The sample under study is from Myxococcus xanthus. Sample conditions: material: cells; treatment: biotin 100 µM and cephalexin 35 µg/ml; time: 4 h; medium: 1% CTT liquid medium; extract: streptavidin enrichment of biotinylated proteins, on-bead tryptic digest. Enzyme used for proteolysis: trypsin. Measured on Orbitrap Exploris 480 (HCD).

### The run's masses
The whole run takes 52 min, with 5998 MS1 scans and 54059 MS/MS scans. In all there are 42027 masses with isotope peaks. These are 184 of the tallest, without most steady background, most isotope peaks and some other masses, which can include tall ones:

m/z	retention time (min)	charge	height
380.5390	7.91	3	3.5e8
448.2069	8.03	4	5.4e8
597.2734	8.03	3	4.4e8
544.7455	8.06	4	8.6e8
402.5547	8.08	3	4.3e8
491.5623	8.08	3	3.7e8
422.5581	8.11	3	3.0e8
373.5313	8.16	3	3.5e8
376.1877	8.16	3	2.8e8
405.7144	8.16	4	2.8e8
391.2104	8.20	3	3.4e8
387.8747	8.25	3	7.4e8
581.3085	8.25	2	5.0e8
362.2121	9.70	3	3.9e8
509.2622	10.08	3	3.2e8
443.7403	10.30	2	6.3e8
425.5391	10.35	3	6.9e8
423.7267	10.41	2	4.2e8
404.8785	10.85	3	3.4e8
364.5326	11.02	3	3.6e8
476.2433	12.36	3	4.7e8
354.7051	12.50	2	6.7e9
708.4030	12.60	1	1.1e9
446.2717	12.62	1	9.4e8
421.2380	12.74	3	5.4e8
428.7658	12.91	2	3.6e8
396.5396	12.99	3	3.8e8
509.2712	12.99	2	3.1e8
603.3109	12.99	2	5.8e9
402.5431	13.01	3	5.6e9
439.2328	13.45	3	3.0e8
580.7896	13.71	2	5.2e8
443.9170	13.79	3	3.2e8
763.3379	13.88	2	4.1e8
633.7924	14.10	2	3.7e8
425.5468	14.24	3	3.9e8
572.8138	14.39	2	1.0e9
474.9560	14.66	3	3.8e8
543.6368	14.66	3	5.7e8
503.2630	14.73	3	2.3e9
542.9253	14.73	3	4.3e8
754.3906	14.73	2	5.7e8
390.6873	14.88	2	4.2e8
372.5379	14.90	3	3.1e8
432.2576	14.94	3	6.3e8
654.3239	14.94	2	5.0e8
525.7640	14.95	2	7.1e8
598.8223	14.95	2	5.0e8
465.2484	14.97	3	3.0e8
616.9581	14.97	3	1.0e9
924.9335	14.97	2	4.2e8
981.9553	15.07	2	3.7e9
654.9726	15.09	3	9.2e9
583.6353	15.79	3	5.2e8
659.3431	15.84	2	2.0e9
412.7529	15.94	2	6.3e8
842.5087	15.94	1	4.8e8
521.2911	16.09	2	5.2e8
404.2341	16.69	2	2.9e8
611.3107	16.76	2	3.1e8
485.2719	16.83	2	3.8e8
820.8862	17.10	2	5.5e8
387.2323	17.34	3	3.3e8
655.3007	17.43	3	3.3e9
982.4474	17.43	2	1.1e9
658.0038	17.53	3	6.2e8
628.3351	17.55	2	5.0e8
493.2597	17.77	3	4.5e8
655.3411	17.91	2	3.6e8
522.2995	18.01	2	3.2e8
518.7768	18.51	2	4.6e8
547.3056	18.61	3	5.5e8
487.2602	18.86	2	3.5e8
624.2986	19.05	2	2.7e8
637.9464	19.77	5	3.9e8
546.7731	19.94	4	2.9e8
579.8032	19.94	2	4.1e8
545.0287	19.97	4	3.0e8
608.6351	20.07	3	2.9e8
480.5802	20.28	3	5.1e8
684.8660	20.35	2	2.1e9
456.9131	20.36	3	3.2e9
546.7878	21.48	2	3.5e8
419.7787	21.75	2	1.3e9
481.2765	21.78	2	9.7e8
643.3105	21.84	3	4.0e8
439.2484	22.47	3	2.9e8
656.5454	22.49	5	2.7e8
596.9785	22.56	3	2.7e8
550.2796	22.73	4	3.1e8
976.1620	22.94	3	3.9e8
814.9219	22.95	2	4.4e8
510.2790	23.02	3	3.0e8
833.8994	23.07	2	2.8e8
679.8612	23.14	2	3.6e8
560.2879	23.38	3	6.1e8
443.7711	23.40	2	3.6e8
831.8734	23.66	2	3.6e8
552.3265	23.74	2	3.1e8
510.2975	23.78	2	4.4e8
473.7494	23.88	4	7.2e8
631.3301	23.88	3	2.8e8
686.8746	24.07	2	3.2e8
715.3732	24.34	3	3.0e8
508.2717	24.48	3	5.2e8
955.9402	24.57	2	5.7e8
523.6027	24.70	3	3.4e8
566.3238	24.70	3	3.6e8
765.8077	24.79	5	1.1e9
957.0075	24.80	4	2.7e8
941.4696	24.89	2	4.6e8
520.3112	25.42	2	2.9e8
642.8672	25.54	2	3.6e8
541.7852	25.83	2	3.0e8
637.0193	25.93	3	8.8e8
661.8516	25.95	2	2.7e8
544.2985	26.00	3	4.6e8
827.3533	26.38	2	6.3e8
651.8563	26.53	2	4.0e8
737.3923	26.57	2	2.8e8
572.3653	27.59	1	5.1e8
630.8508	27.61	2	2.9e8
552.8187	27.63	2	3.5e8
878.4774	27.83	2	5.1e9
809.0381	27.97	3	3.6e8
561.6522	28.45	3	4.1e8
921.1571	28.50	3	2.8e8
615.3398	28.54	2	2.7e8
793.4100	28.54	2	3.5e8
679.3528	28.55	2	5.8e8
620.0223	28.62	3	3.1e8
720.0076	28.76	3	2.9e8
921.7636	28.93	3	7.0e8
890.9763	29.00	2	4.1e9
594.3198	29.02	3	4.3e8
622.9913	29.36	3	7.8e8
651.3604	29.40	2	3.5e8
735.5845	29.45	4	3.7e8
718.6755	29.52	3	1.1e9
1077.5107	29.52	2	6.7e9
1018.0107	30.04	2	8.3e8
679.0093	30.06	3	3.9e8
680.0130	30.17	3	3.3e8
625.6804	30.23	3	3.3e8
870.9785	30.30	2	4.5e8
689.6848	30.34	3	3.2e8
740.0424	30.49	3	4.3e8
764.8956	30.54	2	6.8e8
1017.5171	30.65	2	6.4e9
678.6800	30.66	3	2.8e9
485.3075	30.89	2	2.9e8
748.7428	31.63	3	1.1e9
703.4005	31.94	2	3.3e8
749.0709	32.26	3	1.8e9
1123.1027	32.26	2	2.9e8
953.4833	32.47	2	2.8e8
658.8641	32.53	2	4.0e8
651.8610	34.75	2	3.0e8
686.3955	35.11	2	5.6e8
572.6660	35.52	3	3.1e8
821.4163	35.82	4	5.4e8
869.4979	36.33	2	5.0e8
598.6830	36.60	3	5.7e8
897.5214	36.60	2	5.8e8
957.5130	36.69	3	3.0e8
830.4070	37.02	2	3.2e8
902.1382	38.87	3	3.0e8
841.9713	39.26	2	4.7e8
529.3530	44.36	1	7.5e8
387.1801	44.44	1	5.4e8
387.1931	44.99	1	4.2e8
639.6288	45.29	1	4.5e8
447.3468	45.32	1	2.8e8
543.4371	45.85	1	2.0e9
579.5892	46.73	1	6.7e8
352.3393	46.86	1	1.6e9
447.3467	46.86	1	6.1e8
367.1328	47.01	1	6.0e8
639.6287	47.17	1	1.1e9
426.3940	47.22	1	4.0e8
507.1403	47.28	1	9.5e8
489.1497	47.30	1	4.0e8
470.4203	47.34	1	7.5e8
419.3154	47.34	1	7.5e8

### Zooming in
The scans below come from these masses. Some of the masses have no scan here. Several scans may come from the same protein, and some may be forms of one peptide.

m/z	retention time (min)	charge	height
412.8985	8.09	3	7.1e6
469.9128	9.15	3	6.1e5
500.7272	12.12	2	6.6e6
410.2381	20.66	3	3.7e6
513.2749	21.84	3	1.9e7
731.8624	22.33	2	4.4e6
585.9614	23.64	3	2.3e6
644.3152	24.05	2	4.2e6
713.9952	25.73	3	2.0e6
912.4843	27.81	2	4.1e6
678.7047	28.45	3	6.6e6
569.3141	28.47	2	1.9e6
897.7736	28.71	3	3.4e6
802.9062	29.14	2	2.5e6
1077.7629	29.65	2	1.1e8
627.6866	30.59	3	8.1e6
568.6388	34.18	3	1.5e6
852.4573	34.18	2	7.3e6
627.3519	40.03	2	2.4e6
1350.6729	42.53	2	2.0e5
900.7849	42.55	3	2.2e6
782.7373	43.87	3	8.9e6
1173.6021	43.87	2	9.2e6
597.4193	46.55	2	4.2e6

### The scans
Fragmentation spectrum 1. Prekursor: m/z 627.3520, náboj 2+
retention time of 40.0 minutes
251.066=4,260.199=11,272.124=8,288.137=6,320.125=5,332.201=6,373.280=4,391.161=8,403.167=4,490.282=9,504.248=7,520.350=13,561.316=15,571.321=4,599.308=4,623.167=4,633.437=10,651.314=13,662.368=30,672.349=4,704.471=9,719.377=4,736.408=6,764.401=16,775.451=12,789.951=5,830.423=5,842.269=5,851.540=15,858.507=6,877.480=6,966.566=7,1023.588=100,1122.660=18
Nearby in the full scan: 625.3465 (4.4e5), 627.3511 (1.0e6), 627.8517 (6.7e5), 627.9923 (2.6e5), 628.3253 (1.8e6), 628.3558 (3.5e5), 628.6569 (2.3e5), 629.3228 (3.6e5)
Peaks accounted for: 1023.588 y9; 1122.660 y10; 851.540 y7; 520.350 y4; 260.199 y2; 633.437 y5; 704.471 y6; 391.161 int. GDFA; 272.124 int. VGD; 966.566 y8; 288.137 b3; 320.125 int. GDF; 373.280 y3; 403.167 b4
Interpretation: MVGDFAIFLLK 99%
Source protein: Pyruvate carboxylase (pyc, Q1D5L2)

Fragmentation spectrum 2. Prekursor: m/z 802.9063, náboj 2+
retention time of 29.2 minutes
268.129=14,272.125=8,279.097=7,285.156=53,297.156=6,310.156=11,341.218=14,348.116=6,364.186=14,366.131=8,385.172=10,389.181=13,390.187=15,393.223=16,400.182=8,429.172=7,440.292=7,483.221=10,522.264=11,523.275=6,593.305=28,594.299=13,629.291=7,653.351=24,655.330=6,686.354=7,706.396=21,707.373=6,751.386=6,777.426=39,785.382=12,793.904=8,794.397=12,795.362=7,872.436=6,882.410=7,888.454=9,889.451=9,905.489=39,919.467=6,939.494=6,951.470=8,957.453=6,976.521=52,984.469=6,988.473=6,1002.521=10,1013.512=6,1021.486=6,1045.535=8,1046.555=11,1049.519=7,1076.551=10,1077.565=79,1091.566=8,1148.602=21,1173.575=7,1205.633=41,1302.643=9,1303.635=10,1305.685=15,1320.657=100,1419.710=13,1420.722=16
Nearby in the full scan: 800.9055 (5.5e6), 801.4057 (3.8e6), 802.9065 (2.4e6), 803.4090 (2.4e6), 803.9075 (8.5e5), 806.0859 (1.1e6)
Peaks accounted for: 1320.657 y13; 1077.565 y10; 285.156 b3; 976.521 y9; 1205.633 y12; 905.489 y8; 777.426 y7; 593.305 y5; 706.396 y6; 1148.602 y11; 393.223 y3; 1420.722 y14 isotope; 268.129 b3-NH3; 1419.710 y14; 794.397 precursor-NH3++; 522.264 y4; 1303.635 y13-NH3; 889.451 y8-NH3 isotope; 1302.643 y13-H2O; 888.454 y8-NH3; 272.125 int. VDG; 400.182 b4; 793.904 precursor-H2O++; 882.410 b10-NH3; 629.291 b7
Interpretation: NAVDGATAQALAEAFR 99%
Source protein: Enoyl-CoA hydratase (BHS09_09690, A0AAE6KRG7)

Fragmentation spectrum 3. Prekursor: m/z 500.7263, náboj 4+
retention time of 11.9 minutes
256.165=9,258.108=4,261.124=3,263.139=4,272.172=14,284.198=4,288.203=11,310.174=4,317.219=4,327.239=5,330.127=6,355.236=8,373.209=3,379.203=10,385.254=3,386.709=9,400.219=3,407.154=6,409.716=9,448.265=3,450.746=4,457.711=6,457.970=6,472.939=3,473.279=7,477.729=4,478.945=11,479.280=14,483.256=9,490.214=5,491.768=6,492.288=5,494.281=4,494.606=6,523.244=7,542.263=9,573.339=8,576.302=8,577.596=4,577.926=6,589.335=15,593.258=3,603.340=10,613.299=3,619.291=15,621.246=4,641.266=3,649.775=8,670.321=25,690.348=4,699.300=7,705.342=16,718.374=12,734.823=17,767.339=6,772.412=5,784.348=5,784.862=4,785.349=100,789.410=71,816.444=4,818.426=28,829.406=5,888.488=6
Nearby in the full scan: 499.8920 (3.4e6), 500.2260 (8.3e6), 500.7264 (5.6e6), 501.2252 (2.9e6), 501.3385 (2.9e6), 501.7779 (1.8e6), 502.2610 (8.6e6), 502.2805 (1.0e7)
Peaks accounted for: 734.823 y11++; 619.291 y9++; 523.244 y12+++; 699.300 y10++; 457.711 y14++++; 577.926 y13+++ isotope; 490.214 y11+++; 784.348 y12++; 577.596 y13+++; 494.281 y3
Interpretation: DGPYVAC(cam)PNKEC(cam)DYRR 65%; alternatively anything else 35%
Source protein: DNA topoisomerase 1 (topA, Q84FA2), if the peptide is right
Apparently also in the isolation window: DVDGAYMTK (2+), giving 330.127 b3; 542.263 y4; 613.299 y5; 621.246 b6; 670.321 y6; 785.349 y7

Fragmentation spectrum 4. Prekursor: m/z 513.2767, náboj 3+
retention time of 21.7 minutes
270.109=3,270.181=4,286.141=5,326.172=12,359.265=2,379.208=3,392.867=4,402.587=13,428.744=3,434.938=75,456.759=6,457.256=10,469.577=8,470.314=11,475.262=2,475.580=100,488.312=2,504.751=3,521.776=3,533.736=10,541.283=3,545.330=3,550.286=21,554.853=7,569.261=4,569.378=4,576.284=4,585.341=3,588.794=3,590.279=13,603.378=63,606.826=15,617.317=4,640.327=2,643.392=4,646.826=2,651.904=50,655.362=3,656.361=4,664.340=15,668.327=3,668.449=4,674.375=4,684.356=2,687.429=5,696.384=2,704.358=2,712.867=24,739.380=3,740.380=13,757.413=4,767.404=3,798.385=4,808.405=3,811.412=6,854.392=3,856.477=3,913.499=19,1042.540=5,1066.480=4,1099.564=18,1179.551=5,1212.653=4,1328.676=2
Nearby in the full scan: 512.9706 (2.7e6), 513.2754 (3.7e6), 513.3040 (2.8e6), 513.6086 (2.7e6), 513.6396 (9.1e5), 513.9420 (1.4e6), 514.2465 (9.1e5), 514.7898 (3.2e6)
Peaks accounted for: no ion series assigned
Interpretation: no peptide assigned

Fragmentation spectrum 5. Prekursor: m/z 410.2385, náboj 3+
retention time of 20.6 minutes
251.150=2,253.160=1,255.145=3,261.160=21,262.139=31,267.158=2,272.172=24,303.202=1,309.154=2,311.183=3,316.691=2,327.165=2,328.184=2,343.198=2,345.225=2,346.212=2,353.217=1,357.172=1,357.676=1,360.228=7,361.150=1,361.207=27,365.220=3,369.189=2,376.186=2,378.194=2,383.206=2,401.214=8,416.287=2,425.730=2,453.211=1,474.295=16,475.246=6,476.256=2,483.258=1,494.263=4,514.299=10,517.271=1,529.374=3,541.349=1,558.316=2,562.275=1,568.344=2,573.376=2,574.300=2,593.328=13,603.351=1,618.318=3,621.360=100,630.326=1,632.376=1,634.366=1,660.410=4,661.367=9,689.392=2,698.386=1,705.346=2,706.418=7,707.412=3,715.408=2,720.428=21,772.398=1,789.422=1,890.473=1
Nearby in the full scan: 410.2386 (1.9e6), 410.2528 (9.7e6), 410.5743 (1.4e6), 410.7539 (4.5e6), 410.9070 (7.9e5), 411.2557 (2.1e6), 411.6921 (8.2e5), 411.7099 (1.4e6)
Peaks accounted for: 272.172 y2; 514.299 y4; 661.367 y5; 401.214 y3; 494.263 y8++; 255.145 y2-NH3; 558.316 y9++; 568.344 b5; 715.408 b6; 383.206 y3-H2O; 890.473 y7; 772.398 y6-NH3; 789.422 y6; 698.386 b6-NH3
Interpretation: LKPTQFLEPR 99%
Source protein: Pyruvate carboxylase (pyc, Q1D5L2)
Apparently also in the isolation window: VVFLVDK (2+), giving 262.139 y2; 346.212 b3; 361.207 y3; 474.295 y4; 621.360 y5; 720.428 y6

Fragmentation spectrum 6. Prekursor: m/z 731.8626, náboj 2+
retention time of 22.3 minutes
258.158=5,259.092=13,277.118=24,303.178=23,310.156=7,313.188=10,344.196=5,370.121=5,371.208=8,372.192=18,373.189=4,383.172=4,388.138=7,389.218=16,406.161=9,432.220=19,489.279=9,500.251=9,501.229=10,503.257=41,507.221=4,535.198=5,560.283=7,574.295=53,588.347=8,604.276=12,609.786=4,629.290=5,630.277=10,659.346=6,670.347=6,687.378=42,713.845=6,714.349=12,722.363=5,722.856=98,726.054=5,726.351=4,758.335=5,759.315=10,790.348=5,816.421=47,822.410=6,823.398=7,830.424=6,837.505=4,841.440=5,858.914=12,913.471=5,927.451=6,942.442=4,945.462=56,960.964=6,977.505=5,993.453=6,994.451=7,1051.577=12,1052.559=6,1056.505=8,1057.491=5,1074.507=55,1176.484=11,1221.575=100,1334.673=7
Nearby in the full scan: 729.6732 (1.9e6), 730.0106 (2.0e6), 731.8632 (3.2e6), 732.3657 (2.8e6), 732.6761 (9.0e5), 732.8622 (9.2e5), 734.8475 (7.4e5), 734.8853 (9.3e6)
Peaks accounted for: 1221.575 y10; 722.856 precursor-H2O++; 945.462 y8; 1074.507 y9; 574.295 y5; 816.421 y7; 687.378 y6; 503.257 y4; 277.118 int. FE; 303.178 y2; 432.220 y3; 372.192 b3-NH3; 389.218 b3; 259.092 int. EE; 630.277 b5-NH3; 759.315 b6-NH3; 500.251 b4-H2O; 406.161 int. FEE; 371.208 b3-H2O; 1056.505 y9-H2O; 388.138 int. EEE; 670.347 y6-NH3; 927.451 y8-H2O; 344.196 y6++; 629.290 b5-H2O; 758.335 b6-H2O
Interpretation: QLFEEELAAEQR 99%
Source protein: Serine/threonine kinase Pkn14 (pkn14, Q93NE3)

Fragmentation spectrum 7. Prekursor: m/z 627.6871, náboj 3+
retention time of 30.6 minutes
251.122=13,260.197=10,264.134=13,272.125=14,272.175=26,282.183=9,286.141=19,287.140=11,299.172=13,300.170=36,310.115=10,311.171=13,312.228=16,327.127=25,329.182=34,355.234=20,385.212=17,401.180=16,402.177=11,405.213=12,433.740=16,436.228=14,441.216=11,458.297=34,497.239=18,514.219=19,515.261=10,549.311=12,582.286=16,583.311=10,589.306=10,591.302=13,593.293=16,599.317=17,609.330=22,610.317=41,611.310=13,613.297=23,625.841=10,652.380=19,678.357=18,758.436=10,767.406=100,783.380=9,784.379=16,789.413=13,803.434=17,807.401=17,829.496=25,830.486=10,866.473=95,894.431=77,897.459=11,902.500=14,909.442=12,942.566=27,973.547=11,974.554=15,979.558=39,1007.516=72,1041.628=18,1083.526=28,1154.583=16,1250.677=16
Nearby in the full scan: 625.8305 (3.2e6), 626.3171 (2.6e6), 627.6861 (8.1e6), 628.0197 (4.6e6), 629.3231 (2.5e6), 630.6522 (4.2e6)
Peaks accounted for: 767.406 y7; 866.473 y8; 979.558 y9; 458.297 y4; 355.234 b3; 652.380 y6; 286.141 int. LGD; 385.212 int. LGDV; 803.434 b7; 1250.677 y12; 312.228 int. VIV; 433.740 y8++; 902.500 b8; 272.125 int. GDV; 405.213 int. LQY; 310.115 int. N(deam)GH; 625.841 y12++; 260.197 y2
Interpretation: LLQYLGDVIVN(deam)GHPTIK 99%
Source protein: Pyruvate carboxylase (pyc, Q1D5L2)

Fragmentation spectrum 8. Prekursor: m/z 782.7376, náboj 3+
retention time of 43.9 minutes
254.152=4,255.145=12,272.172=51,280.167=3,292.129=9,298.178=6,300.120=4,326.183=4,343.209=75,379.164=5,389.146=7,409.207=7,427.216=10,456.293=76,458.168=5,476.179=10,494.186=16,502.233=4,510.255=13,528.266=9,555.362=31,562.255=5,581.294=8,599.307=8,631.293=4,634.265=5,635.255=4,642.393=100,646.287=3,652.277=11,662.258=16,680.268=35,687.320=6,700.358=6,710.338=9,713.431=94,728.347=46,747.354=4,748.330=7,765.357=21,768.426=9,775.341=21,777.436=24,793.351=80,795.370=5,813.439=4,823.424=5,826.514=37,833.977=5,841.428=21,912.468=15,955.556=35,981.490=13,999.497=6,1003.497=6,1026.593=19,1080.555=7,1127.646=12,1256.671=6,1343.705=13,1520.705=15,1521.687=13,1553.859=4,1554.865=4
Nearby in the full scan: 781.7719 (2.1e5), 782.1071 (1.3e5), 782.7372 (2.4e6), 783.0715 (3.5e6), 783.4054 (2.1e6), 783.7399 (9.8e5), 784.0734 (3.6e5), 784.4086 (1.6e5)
Peaks accounted for: 642.393 y6; 713.431 y7; 793.351 b7; 456.293 y4; 343.209 y3; 272.172 y2; 826.514 y8; 680.268 b6; 955.556 y9; 555.362 y5; 777.436 y15++; 775.341 b7-H2O; 765.357 a7; 1026.593 y10; 494.186 b5; 662.258 b6-H2O; 1520.705 b14; 1343.705 y13; 255.145 y2-NH3; 1127.646 y11; 652.277 a6; 427.216 int. PLSE; 476.179 b5-H2O; 528.266 int. PLSET; 292.129 b3; 768.426 y15-H2O++; 599.307 int. PLSETA; 389.146 int. SDW; 1256.671 y12; 298.178 int. PLS; 1003.497 b9; 379.164 b4; 833.977 y16++; 1554.865 y15 isotope; 1553.859 y15; 326.183 y3-NH3; 502.233 int. SDWI; 280.167 int. PLS-H2O
Interpretation: SGFSDWIPLSETAELASVLAPR 90%

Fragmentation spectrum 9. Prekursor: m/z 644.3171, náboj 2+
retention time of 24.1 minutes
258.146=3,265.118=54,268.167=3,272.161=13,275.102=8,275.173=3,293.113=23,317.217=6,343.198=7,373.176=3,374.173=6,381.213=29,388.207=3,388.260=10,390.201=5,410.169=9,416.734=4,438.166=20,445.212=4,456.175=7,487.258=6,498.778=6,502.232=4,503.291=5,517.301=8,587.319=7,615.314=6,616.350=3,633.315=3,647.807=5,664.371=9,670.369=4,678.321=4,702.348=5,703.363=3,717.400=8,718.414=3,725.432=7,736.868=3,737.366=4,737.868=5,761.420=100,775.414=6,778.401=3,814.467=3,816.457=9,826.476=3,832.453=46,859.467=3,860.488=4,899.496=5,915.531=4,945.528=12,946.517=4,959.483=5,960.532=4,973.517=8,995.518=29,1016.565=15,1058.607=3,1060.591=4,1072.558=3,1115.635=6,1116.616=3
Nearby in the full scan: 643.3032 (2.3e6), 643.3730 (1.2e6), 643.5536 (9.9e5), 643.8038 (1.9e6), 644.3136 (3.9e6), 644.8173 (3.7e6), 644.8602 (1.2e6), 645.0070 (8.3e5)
Peaks accounted for: 761.420 y7; 265.118 a2; 832.453 y8; 381.213 y7++; 995.518 y9; 293.113 b2; 438.166 b3-H2O; 388.260 y4; 664.371 y6; 275.102 b2-H2O; 517.301 y5; 456.175 b3; 317.217 y3; 615.314 int. PFEAGL; 374.173 int. PFE; 502.232 int. PFEAG; 445.212 int. APFE; 416.734 y8++
Interpretation: EYYAPFEAGLK 99%
Source protein: Pyruvate carboxylase (pyc, Q1D5L2)

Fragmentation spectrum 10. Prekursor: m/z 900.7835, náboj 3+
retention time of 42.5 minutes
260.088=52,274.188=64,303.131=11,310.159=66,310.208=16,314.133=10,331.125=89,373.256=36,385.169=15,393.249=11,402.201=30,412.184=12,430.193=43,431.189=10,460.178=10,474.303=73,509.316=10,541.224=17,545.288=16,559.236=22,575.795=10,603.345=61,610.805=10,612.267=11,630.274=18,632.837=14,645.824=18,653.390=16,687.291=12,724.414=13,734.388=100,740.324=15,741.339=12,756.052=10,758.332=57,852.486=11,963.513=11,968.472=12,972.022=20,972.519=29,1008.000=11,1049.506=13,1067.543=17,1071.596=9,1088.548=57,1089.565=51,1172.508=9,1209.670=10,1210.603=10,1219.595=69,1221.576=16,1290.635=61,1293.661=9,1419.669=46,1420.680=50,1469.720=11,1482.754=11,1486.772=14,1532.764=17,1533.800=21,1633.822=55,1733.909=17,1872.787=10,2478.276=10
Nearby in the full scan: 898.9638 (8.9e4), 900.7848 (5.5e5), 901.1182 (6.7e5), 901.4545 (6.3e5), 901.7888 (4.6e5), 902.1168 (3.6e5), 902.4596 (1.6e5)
Peaks accounted for: 734.388 y6; 331.125 b4; 474.303 y4; 1219.595 y8; 274.188 y2; 603.345 y5; 1290.635 y9; 758.332 b9; 1633.822 y12; 260.088 b3; 1420.680 y10 isotope; 1419.669 y10; 430.193 b5; 373.256 y3; 402.201 a5; 972.519 y15++ isotope; 559.236 b6; 972.022 y15++; 630.274 b7; 645.824 y9++; 541.224 b6-H2O; 1067.543 b12; 1532.764 y11; 653.390 int. PLVTLE; 740.324 b9-H2O; 1049.506 b19++; 968.472 b11; 412.184 b5-H2O; 687.291 b8; 303.131 a4; 612.267 b7-H2O
Interpretation: SGDAVEAGAPLVTLEAMK(bio)METVVR 90%
Source protein: Pyruvate carboxylase (pyc, Q1D5L2)

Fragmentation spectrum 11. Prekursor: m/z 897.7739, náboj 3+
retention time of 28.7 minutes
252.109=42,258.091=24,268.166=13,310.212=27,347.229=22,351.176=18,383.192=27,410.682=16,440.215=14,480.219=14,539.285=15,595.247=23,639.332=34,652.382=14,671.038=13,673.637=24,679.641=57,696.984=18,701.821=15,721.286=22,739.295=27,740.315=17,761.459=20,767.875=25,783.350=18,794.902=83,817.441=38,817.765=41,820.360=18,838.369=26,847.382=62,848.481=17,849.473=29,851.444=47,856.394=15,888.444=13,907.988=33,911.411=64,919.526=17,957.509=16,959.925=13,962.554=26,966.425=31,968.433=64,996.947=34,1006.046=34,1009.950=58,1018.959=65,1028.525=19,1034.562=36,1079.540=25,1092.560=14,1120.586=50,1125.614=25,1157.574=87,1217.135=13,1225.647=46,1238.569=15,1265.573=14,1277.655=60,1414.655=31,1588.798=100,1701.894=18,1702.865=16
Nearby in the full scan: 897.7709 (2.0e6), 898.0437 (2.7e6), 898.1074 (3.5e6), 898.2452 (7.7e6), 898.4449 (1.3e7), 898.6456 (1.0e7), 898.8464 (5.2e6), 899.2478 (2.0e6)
Peaks accounted for: 1157.574 b10; 1277.655 y11; 639.332 y11++; 1414.655 b12; 767.875 y13++; 761.459 y6; 1028.525 b9; 919.526 y8; 848.481 y7
Interpretation: FAAWDRPLAEPC(cam)PTC(cam)ASPYLLQK 90%
Source protein: DNA topoisomerase 1 (topA, Q84FA2)

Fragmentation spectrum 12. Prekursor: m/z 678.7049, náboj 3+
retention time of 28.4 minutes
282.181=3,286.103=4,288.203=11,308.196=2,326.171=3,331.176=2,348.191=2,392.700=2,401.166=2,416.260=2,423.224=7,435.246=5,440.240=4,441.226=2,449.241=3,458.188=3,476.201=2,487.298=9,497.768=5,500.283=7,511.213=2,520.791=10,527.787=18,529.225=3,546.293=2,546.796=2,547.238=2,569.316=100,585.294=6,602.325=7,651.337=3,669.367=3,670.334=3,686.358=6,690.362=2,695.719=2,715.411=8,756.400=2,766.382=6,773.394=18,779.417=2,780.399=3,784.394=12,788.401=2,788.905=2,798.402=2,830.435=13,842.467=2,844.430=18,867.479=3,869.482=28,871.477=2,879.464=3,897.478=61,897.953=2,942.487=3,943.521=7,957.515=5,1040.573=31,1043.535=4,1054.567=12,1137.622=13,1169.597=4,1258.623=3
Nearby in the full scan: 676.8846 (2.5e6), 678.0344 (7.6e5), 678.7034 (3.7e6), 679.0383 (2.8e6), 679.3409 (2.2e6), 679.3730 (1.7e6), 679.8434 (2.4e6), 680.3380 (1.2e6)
Peaks accounted for: 569.316 y10++; 897.478 b9; 1040.573 y9; 869.482 a9; 1137.622 y10; 830.435 y7; 784.394 b8; 520.791 y9++; 487.298 y4; 715.411 y6; 943.521 y8; 602.325 y5; 423.224 int. PPLD; 766.382 b8-H2O; 585.294 y5-NH3; 497.768 b10++; 440.240 b9-H2O++; 669.367 y12++; 449.241 b9++; 326.171 int. PLD; 651.337 b13-H2O++; 879.464 b9-H2O; 546.796 b11++ isotope; 392.700 b8++; 308.196 int. LPP; 546.293 b11++; 416.260 y3; 756.400 a8
Interpretation: VEGRPSASLPPLDLDALQR 99%
Source protein: Pyruvate carboxylase (pyc, Q1D5L2)
Apparently also in the isolation window: STDPLASWPDLR (2+), giving 288.203 y2; 401.166 b4; 500.283 y4; 686.358 y5; 773.394 y6; 844.430 y7; 957.515 y8; 1054.567 y9; 1169.597 y10

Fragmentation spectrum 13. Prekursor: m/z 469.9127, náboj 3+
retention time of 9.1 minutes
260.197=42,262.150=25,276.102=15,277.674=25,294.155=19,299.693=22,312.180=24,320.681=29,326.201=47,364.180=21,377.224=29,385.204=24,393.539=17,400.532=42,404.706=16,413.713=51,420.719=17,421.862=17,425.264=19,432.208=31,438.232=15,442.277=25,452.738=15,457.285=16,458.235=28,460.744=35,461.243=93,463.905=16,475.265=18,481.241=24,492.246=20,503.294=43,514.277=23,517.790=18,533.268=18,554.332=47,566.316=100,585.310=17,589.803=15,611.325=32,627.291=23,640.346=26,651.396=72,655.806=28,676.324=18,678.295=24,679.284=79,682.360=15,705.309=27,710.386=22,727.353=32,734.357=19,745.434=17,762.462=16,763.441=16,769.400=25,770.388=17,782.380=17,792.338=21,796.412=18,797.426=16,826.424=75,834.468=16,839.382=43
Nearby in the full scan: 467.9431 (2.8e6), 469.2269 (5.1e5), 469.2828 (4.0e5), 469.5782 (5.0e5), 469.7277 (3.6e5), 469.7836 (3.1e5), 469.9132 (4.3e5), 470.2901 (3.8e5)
Peaks accounted for: 611.325 b5; 458.235 y5-NH3; 514.277 b4; 475.265 y5; 796.412 b7; 463.905 precursor-H2O+++
Interpretation: RPYPPGQHGATAR 40%; alternatively anything else 60%
Source protein: Small ribosomal subunit protein uS4B (rpsD2, Q1CXF1), if the peptide is right

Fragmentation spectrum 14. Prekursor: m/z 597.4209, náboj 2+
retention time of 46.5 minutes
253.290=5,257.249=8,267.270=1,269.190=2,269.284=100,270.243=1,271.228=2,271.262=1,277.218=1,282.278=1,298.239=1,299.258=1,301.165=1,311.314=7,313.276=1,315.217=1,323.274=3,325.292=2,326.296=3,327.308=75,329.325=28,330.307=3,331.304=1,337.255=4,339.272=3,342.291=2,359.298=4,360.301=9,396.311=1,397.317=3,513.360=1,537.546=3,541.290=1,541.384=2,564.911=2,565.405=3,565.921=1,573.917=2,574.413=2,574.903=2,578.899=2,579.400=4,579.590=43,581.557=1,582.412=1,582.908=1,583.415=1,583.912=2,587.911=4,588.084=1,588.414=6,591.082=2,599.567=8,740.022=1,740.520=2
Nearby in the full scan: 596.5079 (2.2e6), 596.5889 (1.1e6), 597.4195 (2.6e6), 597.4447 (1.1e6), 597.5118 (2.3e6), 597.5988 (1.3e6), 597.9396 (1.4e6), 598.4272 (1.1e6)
Peaks accounted for: no ion series assigned
Interpretation: none found

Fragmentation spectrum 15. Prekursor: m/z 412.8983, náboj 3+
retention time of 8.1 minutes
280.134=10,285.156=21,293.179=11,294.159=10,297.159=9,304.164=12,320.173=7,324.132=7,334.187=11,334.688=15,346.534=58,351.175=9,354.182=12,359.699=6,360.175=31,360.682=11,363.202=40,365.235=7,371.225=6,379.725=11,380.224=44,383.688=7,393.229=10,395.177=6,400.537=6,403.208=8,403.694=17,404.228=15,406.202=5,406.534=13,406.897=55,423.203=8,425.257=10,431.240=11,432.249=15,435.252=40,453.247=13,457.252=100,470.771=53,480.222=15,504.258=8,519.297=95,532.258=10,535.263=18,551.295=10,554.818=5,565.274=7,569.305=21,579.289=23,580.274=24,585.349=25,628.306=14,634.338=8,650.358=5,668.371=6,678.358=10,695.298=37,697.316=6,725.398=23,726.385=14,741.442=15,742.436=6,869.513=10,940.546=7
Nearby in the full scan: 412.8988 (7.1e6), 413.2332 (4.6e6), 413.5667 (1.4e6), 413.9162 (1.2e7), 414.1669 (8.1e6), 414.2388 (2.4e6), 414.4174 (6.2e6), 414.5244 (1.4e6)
Peaks accounted for: 457.252 y4; 519.297 y11++; 346.534 y11+++; 406.897 precursor-H2O+++; 470.771 y10++; 435.252 y9++; 585.349 y5; 285.156 int. GAGV; 535.263 b7-H2O; 741.442 y7; 453.247 int. PAGAGV; 354.182 int. PAGAG; 293.179 y5++; 280.134 b3-NH3; 869.513 y9; 351.175 b4-NH3; 297.159 b3; 634.338 b8-H2O; 940.546 y10; 371.225 y7++; 554.818 y12++
Interpretation: QAPAGAGVKPGQR 99%
Source protein: Putative oxidoreductase (Q8VQC9)

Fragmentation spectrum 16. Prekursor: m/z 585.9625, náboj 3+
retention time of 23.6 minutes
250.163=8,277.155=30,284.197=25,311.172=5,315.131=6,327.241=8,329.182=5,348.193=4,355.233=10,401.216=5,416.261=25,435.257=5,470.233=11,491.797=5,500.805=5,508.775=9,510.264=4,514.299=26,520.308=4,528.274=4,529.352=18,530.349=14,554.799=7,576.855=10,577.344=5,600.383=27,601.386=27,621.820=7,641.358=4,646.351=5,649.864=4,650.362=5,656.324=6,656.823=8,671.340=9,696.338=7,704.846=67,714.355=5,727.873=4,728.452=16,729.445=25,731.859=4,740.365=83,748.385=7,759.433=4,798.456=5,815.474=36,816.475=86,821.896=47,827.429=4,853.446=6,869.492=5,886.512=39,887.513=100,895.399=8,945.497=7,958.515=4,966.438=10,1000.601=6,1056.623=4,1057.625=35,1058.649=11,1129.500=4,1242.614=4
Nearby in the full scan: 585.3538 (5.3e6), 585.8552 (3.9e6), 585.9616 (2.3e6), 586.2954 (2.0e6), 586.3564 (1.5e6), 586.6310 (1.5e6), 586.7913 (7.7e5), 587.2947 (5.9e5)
Peaks accounted for: 740.365 y12++; 704.846 y11++; 821.896 y13++; 277.155 b2; 514.299 y4; 470.233 y11+++; 656.823 y10++ isotope; 696.338 y11-NH3++; 656.324 y10++; 401.216 y3; 348.193 b3; 731.859 y12-NH3++
Interpretation: IYAPSYFREDLPER 90%
Source protein: Serine/threonine kinase Pkn14 (pkn14, Q93NE3)
Apparently also in the isolation window: IGIASQALGIAR (2+), giving 284.197 b3; 355.233 b4; 416.261 y4; 600.383 y6; 641.358 b7; 815.474 y8; 886.512 y9; 1056.623 y11

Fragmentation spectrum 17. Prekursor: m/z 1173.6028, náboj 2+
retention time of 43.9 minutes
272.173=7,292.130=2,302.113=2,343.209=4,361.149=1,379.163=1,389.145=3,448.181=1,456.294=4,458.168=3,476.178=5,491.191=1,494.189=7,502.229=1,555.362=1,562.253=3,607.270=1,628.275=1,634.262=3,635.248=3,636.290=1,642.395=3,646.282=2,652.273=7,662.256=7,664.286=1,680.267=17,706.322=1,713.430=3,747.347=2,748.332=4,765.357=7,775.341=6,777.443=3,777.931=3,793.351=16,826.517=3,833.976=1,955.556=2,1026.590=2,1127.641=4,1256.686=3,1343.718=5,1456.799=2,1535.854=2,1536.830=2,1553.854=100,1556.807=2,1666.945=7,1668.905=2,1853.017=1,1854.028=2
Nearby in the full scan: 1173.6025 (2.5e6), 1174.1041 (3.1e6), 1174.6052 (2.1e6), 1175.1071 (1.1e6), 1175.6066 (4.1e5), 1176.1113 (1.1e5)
The same neutral mass as scan 8, in a different charge state and at about the same time. Recurring here: that scan's y8, y9, y10, y11, y12, y13, y15 and y16++.
Peaks accounted for: 1553.854 y15; 680.267 b6; 793.351 b7; 765.357 a7; 272.173 y2; 1666.945 y16; 662.256 b6-H2O; 494.189 b5; 652.273 a6; 775.341 b7-H2O; 476.178 b5-H2O; 1343.718 y13; 343.209 y3; 1127.641 y11; 456.294 y4; 1256.686 y12; 389.145 int. SDW; 642.395 y6; 713.430 y7; 826.517 y8; 1026.590 y10; 955.556 y9; 1535.854 y15-H2O; 1536.830 y15-NH3; 1456.799 y14; 1854.028 y17 isotope; 292.130 b3; 302.113 int. DW; 502.229 int. SDWI; 1853.017 y17; 361.149 b4-H2O; 379.163 b4; 833.976 y16++; 555.362 y5
Interpretation: SGFSDWIPLSETAELASVLAPR 90%

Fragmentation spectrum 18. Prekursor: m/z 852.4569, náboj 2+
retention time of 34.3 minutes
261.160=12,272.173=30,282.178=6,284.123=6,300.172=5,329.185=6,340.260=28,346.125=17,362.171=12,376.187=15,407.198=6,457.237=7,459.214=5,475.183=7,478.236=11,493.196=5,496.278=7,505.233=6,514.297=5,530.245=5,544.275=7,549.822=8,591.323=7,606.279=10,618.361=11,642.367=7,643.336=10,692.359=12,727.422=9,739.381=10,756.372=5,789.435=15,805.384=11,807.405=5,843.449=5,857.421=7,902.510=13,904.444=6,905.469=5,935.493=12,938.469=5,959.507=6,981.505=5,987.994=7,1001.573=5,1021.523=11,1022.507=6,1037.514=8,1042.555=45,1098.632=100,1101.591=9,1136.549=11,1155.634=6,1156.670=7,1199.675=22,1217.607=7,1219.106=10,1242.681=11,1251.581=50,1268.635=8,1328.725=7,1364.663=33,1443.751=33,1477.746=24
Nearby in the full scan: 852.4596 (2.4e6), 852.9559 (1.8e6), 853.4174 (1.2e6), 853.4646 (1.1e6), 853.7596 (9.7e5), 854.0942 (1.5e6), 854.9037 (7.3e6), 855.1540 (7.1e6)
Peaks accounted for: 1098.632 y9; 1443.751 y12; 272.173 y2; 1199.675 y10; 346.125 int. DET; 376.187 b3; 789.435 y6; 902.510 y7; 261.160 b2; 606.279 b5; 549.822 y9++; 1328.725 y11; 505.233 b4; 1001.573 y8; 514.297 y4; 843.449 precursor-H2O++
Interpretation: FIDETPVLFQLEPR 99%
Source protein: Pyruvate carboxylase (pyc, Q1D5L2)

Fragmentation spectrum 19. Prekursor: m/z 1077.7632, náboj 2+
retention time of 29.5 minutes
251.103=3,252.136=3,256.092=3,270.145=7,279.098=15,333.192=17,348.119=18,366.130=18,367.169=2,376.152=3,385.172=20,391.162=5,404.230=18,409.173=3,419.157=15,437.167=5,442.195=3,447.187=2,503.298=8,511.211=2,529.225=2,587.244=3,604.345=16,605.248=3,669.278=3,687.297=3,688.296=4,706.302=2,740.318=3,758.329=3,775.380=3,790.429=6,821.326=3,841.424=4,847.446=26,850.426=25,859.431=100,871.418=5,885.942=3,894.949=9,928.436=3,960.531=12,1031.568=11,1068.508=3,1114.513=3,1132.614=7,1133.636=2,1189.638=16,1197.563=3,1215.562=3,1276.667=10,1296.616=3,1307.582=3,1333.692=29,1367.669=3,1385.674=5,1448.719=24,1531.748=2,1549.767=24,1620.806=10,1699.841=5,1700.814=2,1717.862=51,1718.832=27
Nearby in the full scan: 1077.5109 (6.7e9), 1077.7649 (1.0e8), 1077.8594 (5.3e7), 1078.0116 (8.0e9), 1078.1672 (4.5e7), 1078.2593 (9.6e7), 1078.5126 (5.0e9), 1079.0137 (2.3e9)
Peaks accounted for: no ion series assigned
Interpretation: none found
A peptide near this m/z would explain some peaks: YDSAPATDGSGTALGWTVAWK (2+), giving 279.098 b2; 333.192 y2; 366.130 b3; 404.230 y3; 437.167 b4; 503.298 y4; 604.345 y5; 706.302 b7; 790.429 y6; 821.326 b8; 847.446 y7; 960.531 y8; 1031.568 y9; 1132.614 y10; 1189.638 y11; 1276.667 y12; 1307.582 b14; 1333.692 y13; 1448.719 y14; 1549.767 y15; 1620.806 y16; 1717.862 y17

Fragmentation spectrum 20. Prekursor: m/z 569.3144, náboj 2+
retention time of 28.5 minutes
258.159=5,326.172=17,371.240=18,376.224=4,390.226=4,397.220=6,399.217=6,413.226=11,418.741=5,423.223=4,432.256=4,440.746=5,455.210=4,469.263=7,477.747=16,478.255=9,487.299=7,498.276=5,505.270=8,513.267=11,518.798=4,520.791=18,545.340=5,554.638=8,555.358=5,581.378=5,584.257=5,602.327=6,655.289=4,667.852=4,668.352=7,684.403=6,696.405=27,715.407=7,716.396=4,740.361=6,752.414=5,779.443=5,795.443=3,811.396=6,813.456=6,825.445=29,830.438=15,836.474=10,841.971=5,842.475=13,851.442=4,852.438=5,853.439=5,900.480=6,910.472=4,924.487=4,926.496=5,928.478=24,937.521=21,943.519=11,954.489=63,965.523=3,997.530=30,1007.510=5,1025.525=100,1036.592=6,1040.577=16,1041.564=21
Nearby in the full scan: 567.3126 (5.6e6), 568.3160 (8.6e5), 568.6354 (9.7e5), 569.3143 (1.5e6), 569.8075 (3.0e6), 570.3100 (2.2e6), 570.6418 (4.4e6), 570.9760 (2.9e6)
Relative to scan 12, this peptide measures about 896.48 Da lighter. Recurring here: that scan's y4, y5, y6, y7, y8, y9 and y9++.
Peaks accounted for: 520.791 y9++; 1040.577 y9; 830.438 y7; 943.519 y8; 715.407 y6; 487.299 y4; 602.327 y5; 926.496 y8-NH3; 423.223 b4
Interpretation: PPLDLDALQR 90%
Source protein: Pyruvate carboxylase (pyc, Q1D5L2)

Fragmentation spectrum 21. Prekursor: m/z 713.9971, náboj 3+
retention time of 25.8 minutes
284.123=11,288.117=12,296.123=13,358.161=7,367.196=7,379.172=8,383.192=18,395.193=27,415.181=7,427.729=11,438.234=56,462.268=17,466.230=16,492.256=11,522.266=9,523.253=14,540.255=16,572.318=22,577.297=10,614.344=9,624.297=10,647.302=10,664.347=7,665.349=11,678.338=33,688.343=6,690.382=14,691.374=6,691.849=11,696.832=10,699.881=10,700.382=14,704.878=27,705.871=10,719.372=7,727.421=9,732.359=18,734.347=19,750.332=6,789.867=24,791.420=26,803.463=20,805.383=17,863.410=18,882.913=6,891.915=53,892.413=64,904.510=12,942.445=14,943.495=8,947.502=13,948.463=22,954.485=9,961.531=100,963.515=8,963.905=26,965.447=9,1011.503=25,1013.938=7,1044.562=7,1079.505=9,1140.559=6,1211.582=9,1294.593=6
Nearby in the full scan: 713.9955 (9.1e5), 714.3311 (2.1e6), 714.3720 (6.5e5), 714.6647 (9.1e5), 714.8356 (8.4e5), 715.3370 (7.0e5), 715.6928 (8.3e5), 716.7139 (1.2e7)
Peaks accounted for: 892.413 y16++ isotope; 891.915 y16++; 789.867 y14++; 948.463 y17++; 734.347 y6; 732.359 y13++; 863.410 y15++; 805.383 y7; 540.255 y9++; 942.445 y8; 284.123 int. APD; 696.832 y12++; 647.302 y11++; 1079.505 y9; 522.266 y4; 358.161 b3; 415.181 b4; 882.913 y16-H2O++
Interpretation: DELGFDAVVDHHAPDFAER 99%
Source protein: Oxidoreductase, zinc-binding dehydrogenase family (MXAN_3170, Q1D7K0)

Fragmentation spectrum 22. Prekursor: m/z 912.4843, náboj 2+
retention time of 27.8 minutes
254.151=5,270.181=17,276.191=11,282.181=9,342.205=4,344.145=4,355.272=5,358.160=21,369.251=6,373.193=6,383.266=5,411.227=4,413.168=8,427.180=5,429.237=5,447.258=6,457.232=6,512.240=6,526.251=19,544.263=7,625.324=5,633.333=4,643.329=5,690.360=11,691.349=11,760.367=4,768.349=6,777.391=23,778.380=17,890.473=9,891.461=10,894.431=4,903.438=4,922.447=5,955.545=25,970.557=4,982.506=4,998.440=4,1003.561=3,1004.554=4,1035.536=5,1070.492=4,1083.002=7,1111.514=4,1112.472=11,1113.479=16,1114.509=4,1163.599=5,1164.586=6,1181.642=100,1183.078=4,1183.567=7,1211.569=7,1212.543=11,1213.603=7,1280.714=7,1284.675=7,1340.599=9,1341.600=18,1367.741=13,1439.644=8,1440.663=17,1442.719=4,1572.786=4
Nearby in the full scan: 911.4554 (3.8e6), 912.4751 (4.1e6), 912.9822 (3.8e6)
Peaks accounted for: 1181.642 y11; 955.545 y9; 358.160 b3; 526.251 b5-H2O; 1367.741 y13; 413.168 int. EPGE; 1280.714 y12; 544.263 b5; 457.232 b4; 355.272 y3-H2O; 429.237 a4; 625.324 b6-H2O; 643.329 b6; 344.145 int. EDV
Interpretation: IEDVSVPEPGEGELLLK 90%
Source protein: Oxidoreductase, zinc-binding dehydrogenase family (MXAN_3170, Q1D7K0)

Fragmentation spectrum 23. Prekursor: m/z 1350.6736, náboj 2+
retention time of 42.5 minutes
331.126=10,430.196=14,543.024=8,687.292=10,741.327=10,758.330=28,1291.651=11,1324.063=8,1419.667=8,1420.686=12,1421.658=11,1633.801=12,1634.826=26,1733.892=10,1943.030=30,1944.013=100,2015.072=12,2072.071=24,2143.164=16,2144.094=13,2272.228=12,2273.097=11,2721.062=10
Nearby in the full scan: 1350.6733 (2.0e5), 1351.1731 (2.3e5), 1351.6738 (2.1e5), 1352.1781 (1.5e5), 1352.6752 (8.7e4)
Peaks accounted for: 1943.030 y15; 758.330 b9; 430.196 b5; 1633.801 y12; 687.292 b8; 331.126 b4; 1419.667 y10
Interpretation: SGDAVEAGAPLVTLEAMK(bio)METVVR 30%; alternatively anything else 70%
Source protein: Pyruvate carboxylase (pyc, Q1D5L2), if the peptide is right

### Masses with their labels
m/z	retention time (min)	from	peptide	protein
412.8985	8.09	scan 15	QAPAGAGVKPGQR	Putative oxidoreductase (Q8VQC9)
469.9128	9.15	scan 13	RPYPPGQHGATAR (only a guess)	rpsD2, if the peptide is right
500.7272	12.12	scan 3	DGPYVAC(cam)PNKEC(cam)DYRR (uncertain)	topA, if the peptide is right
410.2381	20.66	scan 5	LKPTQFLEPR	pyc
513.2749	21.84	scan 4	no label	-
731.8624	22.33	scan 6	QLFEEELAAEQR	pkn14
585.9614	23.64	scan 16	IYAPSYFREDLPER	pkn14
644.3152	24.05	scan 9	EYYAPFEAGLK	pyc
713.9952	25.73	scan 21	DELGFDAVVDHHAPDFAER	Oxidoreductase, zinc-binding dehydrogenase family (Q1D7K0)
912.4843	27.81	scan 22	IEDVSVPEPGEGELLLK	Oxidoreductase, zinc-binding dehydrogenase family (Q1D7K0)
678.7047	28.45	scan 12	VEGRPSASLPPLDLDALQR	pyc
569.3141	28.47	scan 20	PPLDLDALQR	pyc
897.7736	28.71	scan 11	FAAWDRPLAEPC(cam)PTC(cam)ASPYLLQK	topA
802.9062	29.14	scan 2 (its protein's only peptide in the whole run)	NAVDGATAQALAEAFR	Enoyl-CoA hydratase (A0AAE6KRG7) (rests on one peptide)
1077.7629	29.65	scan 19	no label	-
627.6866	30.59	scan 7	LLQYLGDVIVN(deam)GHPTIK	pyc
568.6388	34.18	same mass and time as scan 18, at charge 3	FIDETPVLFQLEPR	pyc
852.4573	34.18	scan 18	FIDETPVLFQLEPR	pyc
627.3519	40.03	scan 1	MVGDFAIFLLK	pyc
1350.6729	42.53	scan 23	SGDAVEAGAPLVTLEAMK(bio)METVVR (only a guess)	pyc, if the peptide is right
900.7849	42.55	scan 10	SGDAVEAGAPLVTLEAMK(bio)METVVR	pyc
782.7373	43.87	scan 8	SGFSDWIPLSETAELASVLAPR	-
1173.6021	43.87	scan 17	SGFSDWIPLSETAELASVLAPR	-
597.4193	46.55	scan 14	no label	-

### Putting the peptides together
- Scans 1, 5, 7, 9, 10, 12, 18 and 20: 8 peptides of Pyruvate carboxylase (pyc, Q1D5L2). These scans cover residues 454-467, 474-490, 495-504, 818-828, 886-896, 960-978 and 1113-1136 of its 1164 residues. Scan 23 may belong here too.
- Scans 6 and 16: 2 peptides of Serine/threonine kinase Pkn14 (pkn14, Q93NE3). These scans cover residues 247-260 and 309-320 of its 408 residues.
- Scans 21 and 22: 2 peptides of Oxidoreductase, zinc-binding dehydrogenase family (MXAN_3170, Q1D7K0). These scans cover residues 32-48 and 196-214 of its 348 residues.